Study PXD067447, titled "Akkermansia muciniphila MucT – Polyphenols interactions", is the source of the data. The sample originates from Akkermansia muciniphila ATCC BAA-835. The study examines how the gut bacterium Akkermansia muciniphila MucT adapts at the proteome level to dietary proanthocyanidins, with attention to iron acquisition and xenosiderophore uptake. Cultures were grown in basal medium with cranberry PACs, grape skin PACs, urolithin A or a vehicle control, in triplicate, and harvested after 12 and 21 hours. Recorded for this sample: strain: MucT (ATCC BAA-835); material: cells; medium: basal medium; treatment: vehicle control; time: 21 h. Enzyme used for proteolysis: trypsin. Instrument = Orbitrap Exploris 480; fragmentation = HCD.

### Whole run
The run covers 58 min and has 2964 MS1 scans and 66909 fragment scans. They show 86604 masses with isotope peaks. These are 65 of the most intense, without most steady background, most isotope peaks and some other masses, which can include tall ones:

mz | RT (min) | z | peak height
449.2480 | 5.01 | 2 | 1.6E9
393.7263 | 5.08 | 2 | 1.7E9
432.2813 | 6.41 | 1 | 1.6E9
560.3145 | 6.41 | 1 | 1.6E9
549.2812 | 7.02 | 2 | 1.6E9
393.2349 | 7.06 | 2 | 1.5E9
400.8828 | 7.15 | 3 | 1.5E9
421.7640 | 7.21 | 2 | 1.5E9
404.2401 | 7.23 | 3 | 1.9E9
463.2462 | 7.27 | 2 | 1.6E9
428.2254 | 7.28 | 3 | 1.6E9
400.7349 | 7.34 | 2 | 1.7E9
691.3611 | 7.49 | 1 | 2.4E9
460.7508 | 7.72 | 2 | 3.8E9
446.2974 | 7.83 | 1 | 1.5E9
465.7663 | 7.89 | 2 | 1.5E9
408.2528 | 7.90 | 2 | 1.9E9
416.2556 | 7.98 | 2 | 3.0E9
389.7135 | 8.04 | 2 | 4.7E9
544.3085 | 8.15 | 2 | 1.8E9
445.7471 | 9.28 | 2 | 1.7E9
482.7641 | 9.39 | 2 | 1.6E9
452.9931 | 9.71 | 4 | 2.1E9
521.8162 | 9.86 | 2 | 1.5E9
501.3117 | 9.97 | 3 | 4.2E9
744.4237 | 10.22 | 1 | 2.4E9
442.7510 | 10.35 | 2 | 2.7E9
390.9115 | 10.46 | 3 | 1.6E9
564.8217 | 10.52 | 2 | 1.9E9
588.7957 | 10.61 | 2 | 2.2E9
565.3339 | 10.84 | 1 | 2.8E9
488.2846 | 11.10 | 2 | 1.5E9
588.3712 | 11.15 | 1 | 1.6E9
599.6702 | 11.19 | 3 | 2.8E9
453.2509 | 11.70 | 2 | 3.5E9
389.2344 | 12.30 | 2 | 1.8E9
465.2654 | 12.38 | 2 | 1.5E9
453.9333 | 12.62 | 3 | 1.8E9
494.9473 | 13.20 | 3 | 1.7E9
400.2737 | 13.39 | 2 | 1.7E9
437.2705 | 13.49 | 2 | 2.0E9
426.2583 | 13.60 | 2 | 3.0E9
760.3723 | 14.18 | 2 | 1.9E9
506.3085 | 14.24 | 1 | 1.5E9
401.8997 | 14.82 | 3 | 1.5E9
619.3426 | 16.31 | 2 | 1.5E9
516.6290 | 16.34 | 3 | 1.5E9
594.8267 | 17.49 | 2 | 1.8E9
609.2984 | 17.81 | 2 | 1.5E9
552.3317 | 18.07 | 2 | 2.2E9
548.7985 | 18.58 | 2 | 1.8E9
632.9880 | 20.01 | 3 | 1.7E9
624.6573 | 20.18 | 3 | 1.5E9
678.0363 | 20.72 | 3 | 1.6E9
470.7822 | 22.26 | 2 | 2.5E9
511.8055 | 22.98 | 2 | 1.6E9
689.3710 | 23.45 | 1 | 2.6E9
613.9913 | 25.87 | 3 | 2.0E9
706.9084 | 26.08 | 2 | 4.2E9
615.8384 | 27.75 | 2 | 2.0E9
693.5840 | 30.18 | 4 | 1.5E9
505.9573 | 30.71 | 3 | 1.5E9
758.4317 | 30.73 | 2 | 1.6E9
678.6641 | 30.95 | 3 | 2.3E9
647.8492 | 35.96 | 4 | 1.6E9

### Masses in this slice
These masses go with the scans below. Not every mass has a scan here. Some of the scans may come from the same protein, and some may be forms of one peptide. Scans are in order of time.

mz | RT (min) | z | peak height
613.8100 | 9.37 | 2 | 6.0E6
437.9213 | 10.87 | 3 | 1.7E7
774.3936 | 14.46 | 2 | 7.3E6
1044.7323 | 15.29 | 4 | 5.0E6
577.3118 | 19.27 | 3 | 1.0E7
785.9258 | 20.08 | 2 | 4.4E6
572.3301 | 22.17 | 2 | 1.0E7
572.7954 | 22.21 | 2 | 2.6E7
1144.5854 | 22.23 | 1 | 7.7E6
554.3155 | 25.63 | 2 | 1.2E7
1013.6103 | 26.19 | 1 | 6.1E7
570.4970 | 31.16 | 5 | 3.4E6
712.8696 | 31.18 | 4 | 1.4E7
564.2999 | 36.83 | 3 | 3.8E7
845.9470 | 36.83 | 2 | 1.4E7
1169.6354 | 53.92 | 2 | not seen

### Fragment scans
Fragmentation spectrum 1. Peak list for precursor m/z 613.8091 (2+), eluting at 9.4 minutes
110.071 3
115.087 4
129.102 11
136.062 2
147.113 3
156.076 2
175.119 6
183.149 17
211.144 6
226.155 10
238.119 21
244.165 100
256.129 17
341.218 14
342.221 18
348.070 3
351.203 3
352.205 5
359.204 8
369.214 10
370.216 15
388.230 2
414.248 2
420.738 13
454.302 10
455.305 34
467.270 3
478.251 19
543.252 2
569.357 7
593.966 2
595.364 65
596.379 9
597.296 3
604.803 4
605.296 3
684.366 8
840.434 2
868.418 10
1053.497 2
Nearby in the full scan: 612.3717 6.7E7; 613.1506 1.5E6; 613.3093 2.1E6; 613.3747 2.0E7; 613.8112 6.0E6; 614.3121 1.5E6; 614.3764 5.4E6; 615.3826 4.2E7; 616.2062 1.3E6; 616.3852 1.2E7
Sequence: GVDDRPVEPSR
Match confidence: very high
Protein: DNA polymerase IV (dinB, B2UKN1)
Assigned peaks:
110.071 3 ?
115.087 4 ?
129.102 11 a2
136.062 2 ?
147.113 3 ?
156.076 2 ?
175.119 6 y1
183.149 17 ?
211.144 6 ?
226.155 10 ?
238.119 21 ?
244.165 100 ?
256.129 17 ?
341.218 14 ?
342.221 18 ?
348.070 3 ?
351.203 3 ?
352.205 5 ?
359.204 8 y3
369.214 10 ?
370.216 15 ?
388.230 2 ?
414.248 2 ?
420.738 13 y7^2
454.302 10 ?
455.305 34 ?
467.270 3 ?
478.251 19 y8^2
543.252 2 b5
569.357 7 ?
593.966 2 ?
595.364 65 ?
596.379 9 ?
597.296 3 ?
604.803 4 precursor-H2O^2
605.296 3 precursor-NH3^2
684.366 8 y6
840.434 2 ?
868.418 10 b8
1053.497 2 y9-NH3

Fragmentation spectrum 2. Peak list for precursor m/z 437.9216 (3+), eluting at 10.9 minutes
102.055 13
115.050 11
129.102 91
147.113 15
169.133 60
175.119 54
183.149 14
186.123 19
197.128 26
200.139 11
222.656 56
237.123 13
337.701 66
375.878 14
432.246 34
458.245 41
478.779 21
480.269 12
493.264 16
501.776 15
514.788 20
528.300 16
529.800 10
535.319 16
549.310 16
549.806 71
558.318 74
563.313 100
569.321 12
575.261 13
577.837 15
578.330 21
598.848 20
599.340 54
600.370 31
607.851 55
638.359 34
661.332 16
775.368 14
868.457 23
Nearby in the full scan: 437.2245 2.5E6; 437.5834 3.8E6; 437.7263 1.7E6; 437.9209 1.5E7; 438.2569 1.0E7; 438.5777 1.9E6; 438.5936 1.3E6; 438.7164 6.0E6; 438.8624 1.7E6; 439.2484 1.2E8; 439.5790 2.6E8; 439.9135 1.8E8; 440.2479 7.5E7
Sequence: GKPIAVGRPEMR isolated at M+1
Match confidence: moderate
Protein: DNA polymerase IV (dinB, B2UKN1), if the peptide is right
Assigned peaks:
102.055 13 immonium E
115.050 11 ?
129.102 91 ?
147.113 15 ?
169.133 60 ?
175.119 54 y1
183.149 14 ?
186.123 19 b2
197.128 26 ?
200.139 11 ?
222.656 56 ?
237.123 13 ?
337.701 66 ?
375.878 14 y10^3
432.246 34 ?
458.245 41 y8^2
478.779 21 ?
480.269 12 ?
493.264 16 ?
501.776 15 ?
514.788 20 y9^2
528.300 16 ?
529.800 10 ?
535.319 16 ?
549.310 16 ?
549.806 71 ?
558.318 74 ?
563.313 100 y10^2
569.321 12 ?
575.261 13 ?
577.837 15 ?
578.330 21 ?
598.848 20 ?
599.340 54 ?
600.370 31 ?
607.851 55 ?
638.359 34 ?
661.332 16 ?
775.368 14 ?
868.457 23 ?

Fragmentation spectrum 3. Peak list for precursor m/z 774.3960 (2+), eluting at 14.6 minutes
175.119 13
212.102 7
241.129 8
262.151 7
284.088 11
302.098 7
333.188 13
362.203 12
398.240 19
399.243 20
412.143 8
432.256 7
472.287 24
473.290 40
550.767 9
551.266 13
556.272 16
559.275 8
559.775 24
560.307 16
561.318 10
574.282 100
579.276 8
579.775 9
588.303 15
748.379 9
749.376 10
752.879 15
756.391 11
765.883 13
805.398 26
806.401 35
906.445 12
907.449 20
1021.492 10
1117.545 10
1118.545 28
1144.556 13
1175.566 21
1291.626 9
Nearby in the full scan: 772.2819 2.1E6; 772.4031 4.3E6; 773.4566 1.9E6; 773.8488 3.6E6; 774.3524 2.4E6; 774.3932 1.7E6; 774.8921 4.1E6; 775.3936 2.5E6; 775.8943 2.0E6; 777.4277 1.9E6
Sequence: unidentified
A peptide near this m/z would explain some peaks: EGDAGPNTGGMGAVASR/2 at m/z 773.85, with y1 175.119, y2 262.151, b3 302.098, y3 333.188, y4 432.256, y8 748.379, y9 805.398, y10 906.445, y12 1117.545

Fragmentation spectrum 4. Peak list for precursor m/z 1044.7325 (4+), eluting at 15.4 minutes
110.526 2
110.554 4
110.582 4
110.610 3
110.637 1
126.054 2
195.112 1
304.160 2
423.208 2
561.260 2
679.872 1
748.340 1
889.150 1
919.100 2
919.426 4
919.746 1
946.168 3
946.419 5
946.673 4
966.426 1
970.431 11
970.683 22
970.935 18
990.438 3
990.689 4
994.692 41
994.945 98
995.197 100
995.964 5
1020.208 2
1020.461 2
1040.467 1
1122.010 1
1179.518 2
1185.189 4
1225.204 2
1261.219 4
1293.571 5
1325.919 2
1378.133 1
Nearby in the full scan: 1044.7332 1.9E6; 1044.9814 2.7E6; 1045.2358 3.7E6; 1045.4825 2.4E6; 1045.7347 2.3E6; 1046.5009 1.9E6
Sequence: unknown

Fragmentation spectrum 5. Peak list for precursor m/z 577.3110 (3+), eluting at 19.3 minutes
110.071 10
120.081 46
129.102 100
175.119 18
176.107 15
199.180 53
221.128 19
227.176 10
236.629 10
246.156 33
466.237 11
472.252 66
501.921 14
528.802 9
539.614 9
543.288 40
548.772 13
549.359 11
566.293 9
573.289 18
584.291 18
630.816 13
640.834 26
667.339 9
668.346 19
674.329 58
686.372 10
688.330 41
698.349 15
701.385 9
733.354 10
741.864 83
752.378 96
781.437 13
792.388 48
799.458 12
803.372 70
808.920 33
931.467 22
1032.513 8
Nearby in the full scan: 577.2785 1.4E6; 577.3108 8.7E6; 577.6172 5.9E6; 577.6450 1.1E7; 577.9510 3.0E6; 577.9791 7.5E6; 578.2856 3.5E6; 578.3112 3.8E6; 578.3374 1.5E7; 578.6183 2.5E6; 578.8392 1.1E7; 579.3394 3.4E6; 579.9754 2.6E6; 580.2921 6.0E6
Sequence: LLKDESLKEMAPEAR
Match confidence: very high
Protein: Tetratricopeptide TPR_2 repeat protein (Amuc_1240, B2URI0)
Assigned peaks:
110.071 10 ?
120.081 46 ?
129.102 100 ?
175.119 18 y1
176.107 15 ?
199.180 53 a2
221.128 19 ?
227.176 10 b2
236.629 10 y4^2
246.156 33 y2
466.237 11 y8^2
472.252 66 y4
501.921 14 y13^3
528.802 9 b9^2
539.614 9 y14^3
543.288 40 y5
548.772 13 ?
549.359 11 ?
566.293 9 y10^2
573.289 18 ?
584.291 18 ?
630.816 13 y11^2
640.834 26 ?
667.339 9 ?
668.346 19 ?
674.329 58 y6
686.372 10 b6
688.330 41 y12^2
698.349 15 ?
701.385 9 ?
733.354 10 ?
741.864 83 ?
752.378 96 y13^2
781.437 13 ?
792.388 48 ?
799.458 12 b7
803.372 70 y7
808.920 33 y14^2
931.467 22 y8
1032.513 8 ?

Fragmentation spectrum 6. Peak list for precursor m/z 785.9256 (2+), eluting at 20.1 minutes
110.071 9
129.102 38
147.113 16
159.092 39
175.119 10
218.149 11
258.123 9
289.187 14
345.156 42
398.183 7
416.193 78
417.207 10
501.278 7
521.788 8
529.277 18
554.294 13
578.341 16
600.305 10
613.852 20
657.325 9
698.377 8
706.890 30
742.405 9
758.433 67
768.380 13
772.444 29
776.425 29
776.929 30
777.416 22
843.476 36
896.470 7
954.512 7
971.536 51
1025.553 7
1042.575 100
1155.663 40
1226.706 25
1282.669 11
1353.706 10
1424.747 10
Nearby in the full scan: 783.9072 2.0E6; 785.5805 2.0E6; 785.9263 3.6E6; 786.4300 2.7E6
Sequence: SAWAIAQAGNRGVAAK
Match confidence: very high
Protein: Tetratricopeptide TPR_2 repeat protein (Amuc_1240, B2URI0)
Assigned peaks:
110.071 9 ?
129.102 38 y1-H2O
147.113 16 y1
159.092 39 immonium W
175.119 10 ?
218.149 11 y2
258.123 9 AW internal
289.187 14 y3
345.156 42 b3
398.183 7 b4-H2O
416.193 78 b4
417.207 10 ?
501.278 7 a5
521.788 8 y11^2
529.277 18 b5
554.294 13 ?
578.341 16 y12^2
600.305 10 b6
613.852 20 y13^2
657.325 9 ?
698.377 8 y14-NH3^2
706.890 30 y14^2
742.405 9 y15^2
758.433 67 ?
768.380 13 ?
772.444 29 y8
776.425 29 ?
776.929 30 precursor-H2O^2
777.416 22 precursor-NH3^2
843.476 36 y9
896.470 7 ?
954.512 7 y10-NH3
971.536 51 y10
1025.553 7 y11-NH3
1042.575 100 y11
1155.663 40 y12
1226.706 25 y13
1282.669 11 b13
1353.706 10 b14
1424.747 10 b15

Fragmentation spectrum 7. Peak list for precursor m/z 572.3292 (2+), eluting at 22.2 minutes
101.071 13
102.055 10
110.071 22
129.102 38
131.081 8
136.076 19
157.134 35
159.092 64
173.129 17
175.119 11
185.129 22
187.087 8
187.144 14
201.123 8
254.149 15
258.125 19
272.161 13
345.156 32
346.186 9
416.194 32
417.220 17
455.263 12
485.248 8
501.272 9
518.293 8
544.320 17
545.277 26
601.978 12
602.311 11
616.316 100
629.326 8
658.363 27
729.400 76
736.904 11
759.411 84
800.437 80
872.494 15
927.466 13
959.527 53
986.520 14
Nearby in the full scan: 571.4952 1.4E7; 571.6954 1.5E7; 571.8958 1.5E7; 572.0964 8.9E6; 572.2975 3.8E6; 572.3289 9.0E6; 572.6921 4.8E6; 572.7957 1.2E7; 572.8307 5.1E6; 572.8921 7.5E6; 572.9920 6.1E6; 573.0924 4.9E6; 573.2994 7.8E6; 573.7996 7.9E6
Sequence: ALSITNGAQLR
Match confidence: very high
Protein: DNA polymerase IV (dinB, B2UKN1)
Assigned peaks:
101.071 13 immonium Q
102.055 10 ?
110.071 22 ?
129.102 38 ?
131.081 8 ?
136.076 19 ?
157.134 35 a2
159.092 64 ?
173.129 17 ?
175.119 11 y1
185.129 22 b2
187.087 8 ?
187.144 14 ?
201.123 8 ?
254.149 15 b3-H2O
258.125 19 ?
272.161 13 b3
345.156 32 ?
346.186 9 ?
416.194 32 ?
417.220 17 ?
455.263 12 ?
485.248 8 ?
501.272 9 ?
518.293 8 ?
544.320 17 y5
545.277 26 ?
601.978 12 ?
602.311 11 ?
616.316 100 ?
629.326 8 ?
658.363 27 y6
729.400 76 ?
736.904 11 ?
759.411 84 y7
800.437 80 ?
872.494 15 y8
927.466 13 ?
959.527 53 y9
986.520 14 ?
Likely also present: SAWAIAQAGNR/2 at m/z 572.80, with b3 345.156, y3 346.186, b4 416.194, y4 417.220, y5 545.277, y6 616.316, y7 729.400, y8 800.437, y9 986.520

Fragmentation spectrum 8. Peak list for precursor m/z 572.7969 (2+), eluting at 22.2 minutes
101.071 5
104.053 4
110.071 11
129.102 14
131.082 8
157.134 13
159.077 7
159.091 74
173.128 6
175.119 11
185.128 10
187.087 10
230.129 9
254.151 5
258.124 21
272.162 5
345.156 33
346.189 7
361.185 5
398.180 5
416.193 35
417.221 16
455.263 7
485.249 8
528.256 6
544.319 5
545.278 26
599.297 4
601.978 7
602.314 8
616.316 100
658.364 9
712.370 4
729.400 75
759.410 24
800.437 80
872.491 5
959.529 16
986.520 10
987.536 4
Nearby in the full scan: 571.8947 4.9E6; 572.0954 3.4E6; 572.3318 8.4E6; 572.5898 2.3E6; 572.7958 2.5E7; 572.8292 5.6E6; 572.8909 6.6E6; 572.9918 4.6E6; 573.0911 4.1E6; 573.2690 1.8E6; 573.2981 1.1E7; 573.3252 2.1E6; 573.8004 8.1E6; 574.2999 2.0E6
Compared with scan 6, this peptide measures about 426.26 Da lighter. The peaks in common include that scan's b3 and b4. Shifted by that mass: scan 6's y9 to 417.221 (y4 here), y10 to 545.278 (y5 here), y11 to 616.316 (y6 here), y12 to 729.400 (y7 here), y13 to 800.437 (y8 here).
Sequence: SAWAIAQAGNR
Match confidence: very high
Protein: Tetratricopeptide TPR_2 repeat protein (Amuc_1240, B2URI0)
Assigned peaks:
101.071 5 immonium Q
104.053 4 ?
110.071 11 ?
129.102 14 ?
131.082 8 a2
157.134 13 ?
159.077 7 b2
159.091 74 immonium W
173.128 6 ?
175.119 11 y1
185.128 10 ?
187.087 10 ?
230.129 9 AW-CO internal
254.151 5 ?
258.124 21 AW internal
272.162 5 ?
345.156 33 b3
346.189 7 ?
361.185 5 ?
398.180 5 b4-H2O
416.193 35 b4
417.221 16 y4
455.263 7 ?
485.249 8 y9-NH3^2
528.256 6 y5-NH3
544.319 5 ?
545.278 26 y5
599.297 4 ?
601.978 7 ?
602.314 8 ?
616.316 100 y6
658.364 9 ?
712.370 4 y7-NH3
729.400 75 y7
759.410 24 ?
800.437 80 y8
872.491 5 ?
959.529 16 ?
986.520 10 y9
987.536 4 ?
Likely also present: ALSITNGAQLR/2 at m/z 572.33, with b2 185.128, b3 272.162, y5 544.319, y6 658.364, y7 759.410, y8 872.491, y9 959.529

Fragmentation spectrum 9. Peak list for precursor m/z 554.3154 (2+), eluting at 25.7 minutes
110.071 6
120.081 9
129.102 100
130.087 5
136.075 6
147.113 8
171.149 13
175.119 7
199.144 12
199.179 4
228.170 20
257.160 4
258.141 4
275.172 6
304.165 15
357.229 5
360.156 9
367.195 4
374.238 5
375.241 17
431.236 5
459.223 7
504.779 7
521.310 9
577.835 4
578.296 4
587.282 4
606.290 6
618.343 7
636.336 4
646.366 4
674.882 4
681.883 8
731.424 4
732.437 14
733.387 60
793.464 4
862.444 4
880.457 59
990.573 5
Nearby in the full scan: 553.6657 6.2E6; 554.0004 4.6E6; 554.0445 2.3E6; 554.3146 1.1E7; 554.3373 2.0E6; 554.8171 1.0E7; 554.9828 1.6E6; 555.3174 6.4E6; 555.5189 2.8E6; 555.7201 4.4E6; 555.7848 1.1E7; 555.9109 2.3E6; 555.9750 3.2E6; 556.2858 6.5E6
Sequence: VKFPDFVQK
Match confidence: very high
Protein: DNA polymerase IV (dinB, B2UKN1)
Assigned peaks:
110.071 6 ?
120.081 9 immonium F
129.102 100 y1-H2O
130.087 5 y1-NH3
136.075 6 ?
147.113 8 y1
171.149 13 ?
175.119 7 ?
199.144 12 ?
199.179 4 ?
228.170 20 b2
257.160 4 y2-H2O
258.141 4 ?
275.172 6 y2
304.165 15 ?
357.229 5 b3-H2O
360.156 9 FPD internal
367.195 4 y6^2
374.238 5 y3
375.241 17 b3
431.236 5 ?
459.223 7 PDFV internal
504.779 7 y8^2
521.310 9 y4
577.835 4 ?
578.296 4 ?
587.282 4 PDFVQ internal
606.290 6 ?
618.343 7 ?
636.336 4 y5
646.366 4 ?
674.882 4 ?
681.883 8 ?
731.424 4 ?
732.437 14 ?
733.387 60 y6
793.464 4 ?
862.444 4 y7-H2O
880.457 59 y7
990.573 5 ?

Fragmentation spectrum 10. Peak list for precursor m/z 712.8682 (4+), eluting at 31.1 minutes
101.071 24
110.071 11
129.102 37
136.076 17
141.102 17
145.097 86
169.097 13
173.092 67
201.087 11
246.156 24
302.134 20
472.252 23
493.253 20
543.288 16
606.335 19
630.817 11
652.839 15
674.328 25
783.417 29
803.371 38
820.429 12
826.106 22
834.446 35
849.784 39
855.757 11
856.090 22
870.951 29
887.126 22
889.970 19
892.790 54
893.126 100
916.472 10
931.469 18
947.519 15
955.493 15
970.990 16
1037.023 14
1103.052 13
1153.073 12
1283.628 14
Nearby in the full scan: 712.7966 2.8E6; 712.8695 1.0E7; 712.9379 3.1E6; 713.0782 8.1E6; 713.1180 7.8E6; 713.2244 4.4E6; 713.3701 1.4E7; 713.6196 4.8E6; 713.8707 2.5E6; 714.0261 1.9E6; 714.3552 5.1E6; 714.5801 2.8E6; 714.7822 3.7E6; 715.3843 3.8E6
Against scan 5, this peptide measures about 1118.53 Da heavier. Shared peaks include scan 5's y2, y4, y5, y6, y7, y8 and y11^2.
Sequence: TAEAQGLYERLLKDESLKEMAPEAR
Match confidence: very high
Protein: Tetratricopeptide TPR_2 repeat protein (Amuc_1240, B2URI0)
Assigned peaks:
101.071 24 immonium Q
110.071 11 ?
129.102 37 ?
136.076 17 immonium Y
141.102 17 AP-CO internal
145.097 86 a2
169.097 13 AP internal
173.092 67 b2
201.087 11 AE internal
246.156 24 y2
302.134 20 b3
472.252 23 y4
493.253 20 ?
543.288 16 y5
606.335 19 ?
630.817 11 y11^2
652.839 15 ?
674.328 25 y6
783.417 29 y20^3
803.371 38 y7
820.429 12 ?
826.106 22 y21^3
834.446 35 ?
849.784 39 y22^3
855.757 11 ?
856.090 22 ?
870.951 29 ?
887.126 22 ?
889.970 19 ?
892.790 54 y23^3
893.126 100 y23^3 isotope
916.472 10 y24^3
931.469 18 y8
947.519 15 ?
955.493 15 ?
970.990 16 ?
1037.023 14 ?
1103.052 13 ?
1153.073 12 ?
1283.628 14 ?

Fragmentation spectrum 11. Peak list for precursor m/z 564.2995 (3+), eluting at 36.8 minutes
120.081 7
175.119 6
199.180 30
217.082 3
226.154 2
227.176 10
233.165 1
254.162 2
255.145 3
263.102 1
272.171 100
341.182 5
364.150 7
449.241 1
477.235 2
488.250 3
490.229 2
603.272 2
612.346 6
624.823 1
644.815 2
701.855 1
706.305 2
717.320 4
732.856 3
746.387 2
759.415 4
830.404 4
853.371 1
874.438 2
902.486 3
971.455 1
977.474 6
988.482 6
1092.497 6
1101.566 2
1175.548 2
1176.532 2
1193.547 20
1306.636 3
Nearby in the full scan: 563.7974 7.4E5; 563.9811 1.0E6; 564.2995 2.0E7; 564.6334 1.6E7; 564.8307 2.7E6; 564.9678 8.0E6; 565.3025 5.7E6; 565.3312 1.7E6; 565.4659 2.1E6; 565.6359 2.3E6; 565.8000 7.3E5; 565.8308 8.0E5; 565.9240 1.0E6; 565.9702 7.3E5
Sequence: LLTDFINDFPKDPR
Match confidence: very high
Protein: Tetratricopeptide TPR_2 repeat protein (Amuc_1240, B2URI0)
Assigned peaks:
120.081 7 immonium F
175.119 6 y1
199.180 30 a2
217.082 3 TD internal
226.154 2 PK internal
227.176 10 b2
233.165 1 ?
254.162 2 y2-H2O
255.145 3 y2-NH3
263.102 1 DF internal
272.171 100 y2
341.182 5 PKD internal
364.150 7 TDF internal
449.241 1 ?
477.235 2 LTDF internal
488.250 3 DFPK internal
490.229 2 DFIN internal
603.272 2 ?
612.346 6 y5
624.823 1 y10^2
644.815 2 ?
701.855 1 b12-NH3^2
706.305 2 ?
717.320 4 ?
732.856 3 y12^2
746.387 2 ?
759.415 4 y6
830.404 4 ?
853.371 1 ?
874.438 2 y7
902.486 3 ?
971.455 1 y8-NH3
977.474 6 ?
988.482 6 y8
1092.497 6 ?
1101.566 2 y9
1175.548 2 ?
1176.532 2 ?
1193.547 20 ?
1306.636 3 ?

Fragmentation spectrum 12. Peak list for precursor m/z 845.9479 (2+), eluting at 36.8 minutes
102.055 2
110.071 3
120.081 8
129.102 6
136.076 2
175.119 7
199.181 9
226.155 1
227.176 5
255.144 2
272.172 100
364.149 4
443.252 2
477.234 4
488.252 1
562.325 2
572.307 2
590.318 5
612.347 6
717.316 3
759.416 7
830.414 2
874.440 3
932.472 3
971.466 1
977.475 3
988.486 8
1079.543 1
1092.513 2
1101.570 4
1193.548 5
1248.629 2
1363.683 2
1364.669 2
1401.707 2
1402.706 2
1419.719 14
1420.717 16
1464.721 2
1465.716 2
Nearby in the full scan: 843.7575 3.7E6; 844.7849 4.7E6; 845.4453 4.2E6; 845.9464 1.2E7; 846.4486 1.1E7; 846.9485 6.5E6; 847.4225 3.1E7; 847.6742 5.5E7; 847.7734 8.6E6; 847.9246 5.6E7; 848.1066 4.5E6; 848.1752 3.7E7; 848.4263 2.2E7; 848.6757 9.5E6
The same neutral mass as scan 11, in a different charge state and at about the same time. Shared peaks include scan 11's b2, y1, y2, y5, y6, y7, y8 and y9.
Sequence: LLTDFINDFPKDPR
Match confidence: very high
Protein: Tetratricopeptide TPR_2 repeat protein (Amuc_1240, B2URI0)
Assigned peaks:
102.055 2 ?
110.071 3 ?
120.081 8 immonium F
129.102 6 ?
136.076 2 ?
175.119 7 y1
199.181 9 a2
226.155 1 PK internal
227.176 5 b2
255.144 2 y2-NH3
272.172 100 y2
364.149 4 TDF internal
443.252 2 b4
477.234 4 LTDF internal
488.252 1 DFPK internal
562.325 2 a5
572.307 2 b5-H2O
590.318 5 b5
612.347 6 y5
717.316 3 ?
759.416 7 y6
830.414 2 ?
874.440 3 y7
932.472 3 b8
971.466 1 y8-NH3
977.475 3 ?
988.486 8 y8
1079.543 1 b9
1092.513 2 ?
1101.570 4 y9
1193.548 5 ?
1248.629 2 y10
1363.683 2 ?
1364.669 2 ?
1401.707 2 b12-H2O
1402.706 2 b12-H2O isotope
1419.719 14 b12
1420.717 16 b12 isotope
1464.721 2 y12
1465.716 2 y12 isotope

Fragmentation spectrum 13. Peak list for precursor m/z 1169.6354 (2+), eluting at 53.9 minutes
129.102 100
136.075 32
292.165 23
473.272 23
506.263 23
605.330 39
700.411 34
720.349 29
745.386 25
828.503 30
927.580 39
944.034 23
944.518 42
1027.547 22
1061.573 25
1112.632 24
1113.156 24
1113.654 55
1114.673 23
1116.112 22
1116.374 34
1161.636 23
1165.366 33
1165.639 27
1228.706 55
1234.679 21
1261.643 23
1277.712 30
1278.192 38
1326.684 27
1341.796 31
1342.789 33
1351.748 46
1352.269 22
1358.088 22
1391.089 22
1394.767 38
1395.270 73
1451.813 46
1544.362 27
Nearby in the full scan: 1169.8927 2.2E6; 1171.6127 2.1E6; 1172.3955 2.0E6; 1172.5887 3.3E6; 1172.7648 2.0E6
Sequence: none found

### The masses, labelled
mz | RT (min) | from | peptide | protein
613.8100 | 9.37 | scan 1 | GVDDRPVEPSR | dinB
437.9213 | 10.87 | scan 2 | GKPIAVGRPEMR isolated at M+1 (uncertain) | dinB, if the peptide is right
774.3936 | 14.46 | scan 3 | unknown | -
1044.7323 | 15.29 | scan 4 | unknown | -
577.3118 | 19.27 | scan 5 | LLKDESLKEMAPEAR | Tetratricopeptide TPR_2 repeat protein (B2URI0)
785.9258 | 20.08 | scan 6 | SAWAIAQAGNRGVAAK | Tetratricopeptide TPR_2 repeat protein (B2URI0)
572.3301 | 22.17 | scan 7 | ALSITNGAQLR | dinB
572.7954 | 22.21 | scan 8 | SAWAIAQAGNR | Tetratricopeptide TPR_2 repeat protein (B2URI0)
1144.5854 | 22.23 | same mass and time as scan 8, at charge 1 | SAWAIAQAGNR | Tetratricopeptide TPR_2 repeat protein (B2URI0)
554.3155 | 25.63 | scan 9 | VKFPDFVQK | dinB
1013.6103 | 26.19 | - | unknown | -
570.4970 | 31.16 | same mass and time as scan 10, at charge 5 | TAEAQGLYERLLKDESLKEMAPEAR | Tetratricopeptide TPR_2 repeat protein (B2URI0)
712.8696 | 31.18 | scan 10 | TAEAQGLYERLLKDESLKEMAPEAR | Tetratricopeptide TPR_2 repeat protein (B2URI0)
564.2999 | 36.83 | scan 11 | LLTDFINDFPKDPR | Tetratricopeptide TPR_2 repeat protein (B2URI0)
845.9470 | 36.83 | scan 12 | LLTDFINDFPKDPR | Tetratricopeptide TPR_2 repeat protein (B2URI0)
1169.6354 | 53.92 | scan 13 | unknown | -

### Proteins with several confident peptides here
- Scans 1, 7 and 9: 3 peptides of DNA polymerase IV (dinB, B2UKN1). These scans cover residues 195-205, 229-239 and 289-297 of its 359 residues. Scan 2 may belong here too.
- Scans 5, 6, 8, 10, 11 and 12: 5 peptides of Tetratricopeptide TPR_2 repeat protein (Amuc_1240, B2URI0). These scans cover residues 241-265 and 419-448 of its 795 residues.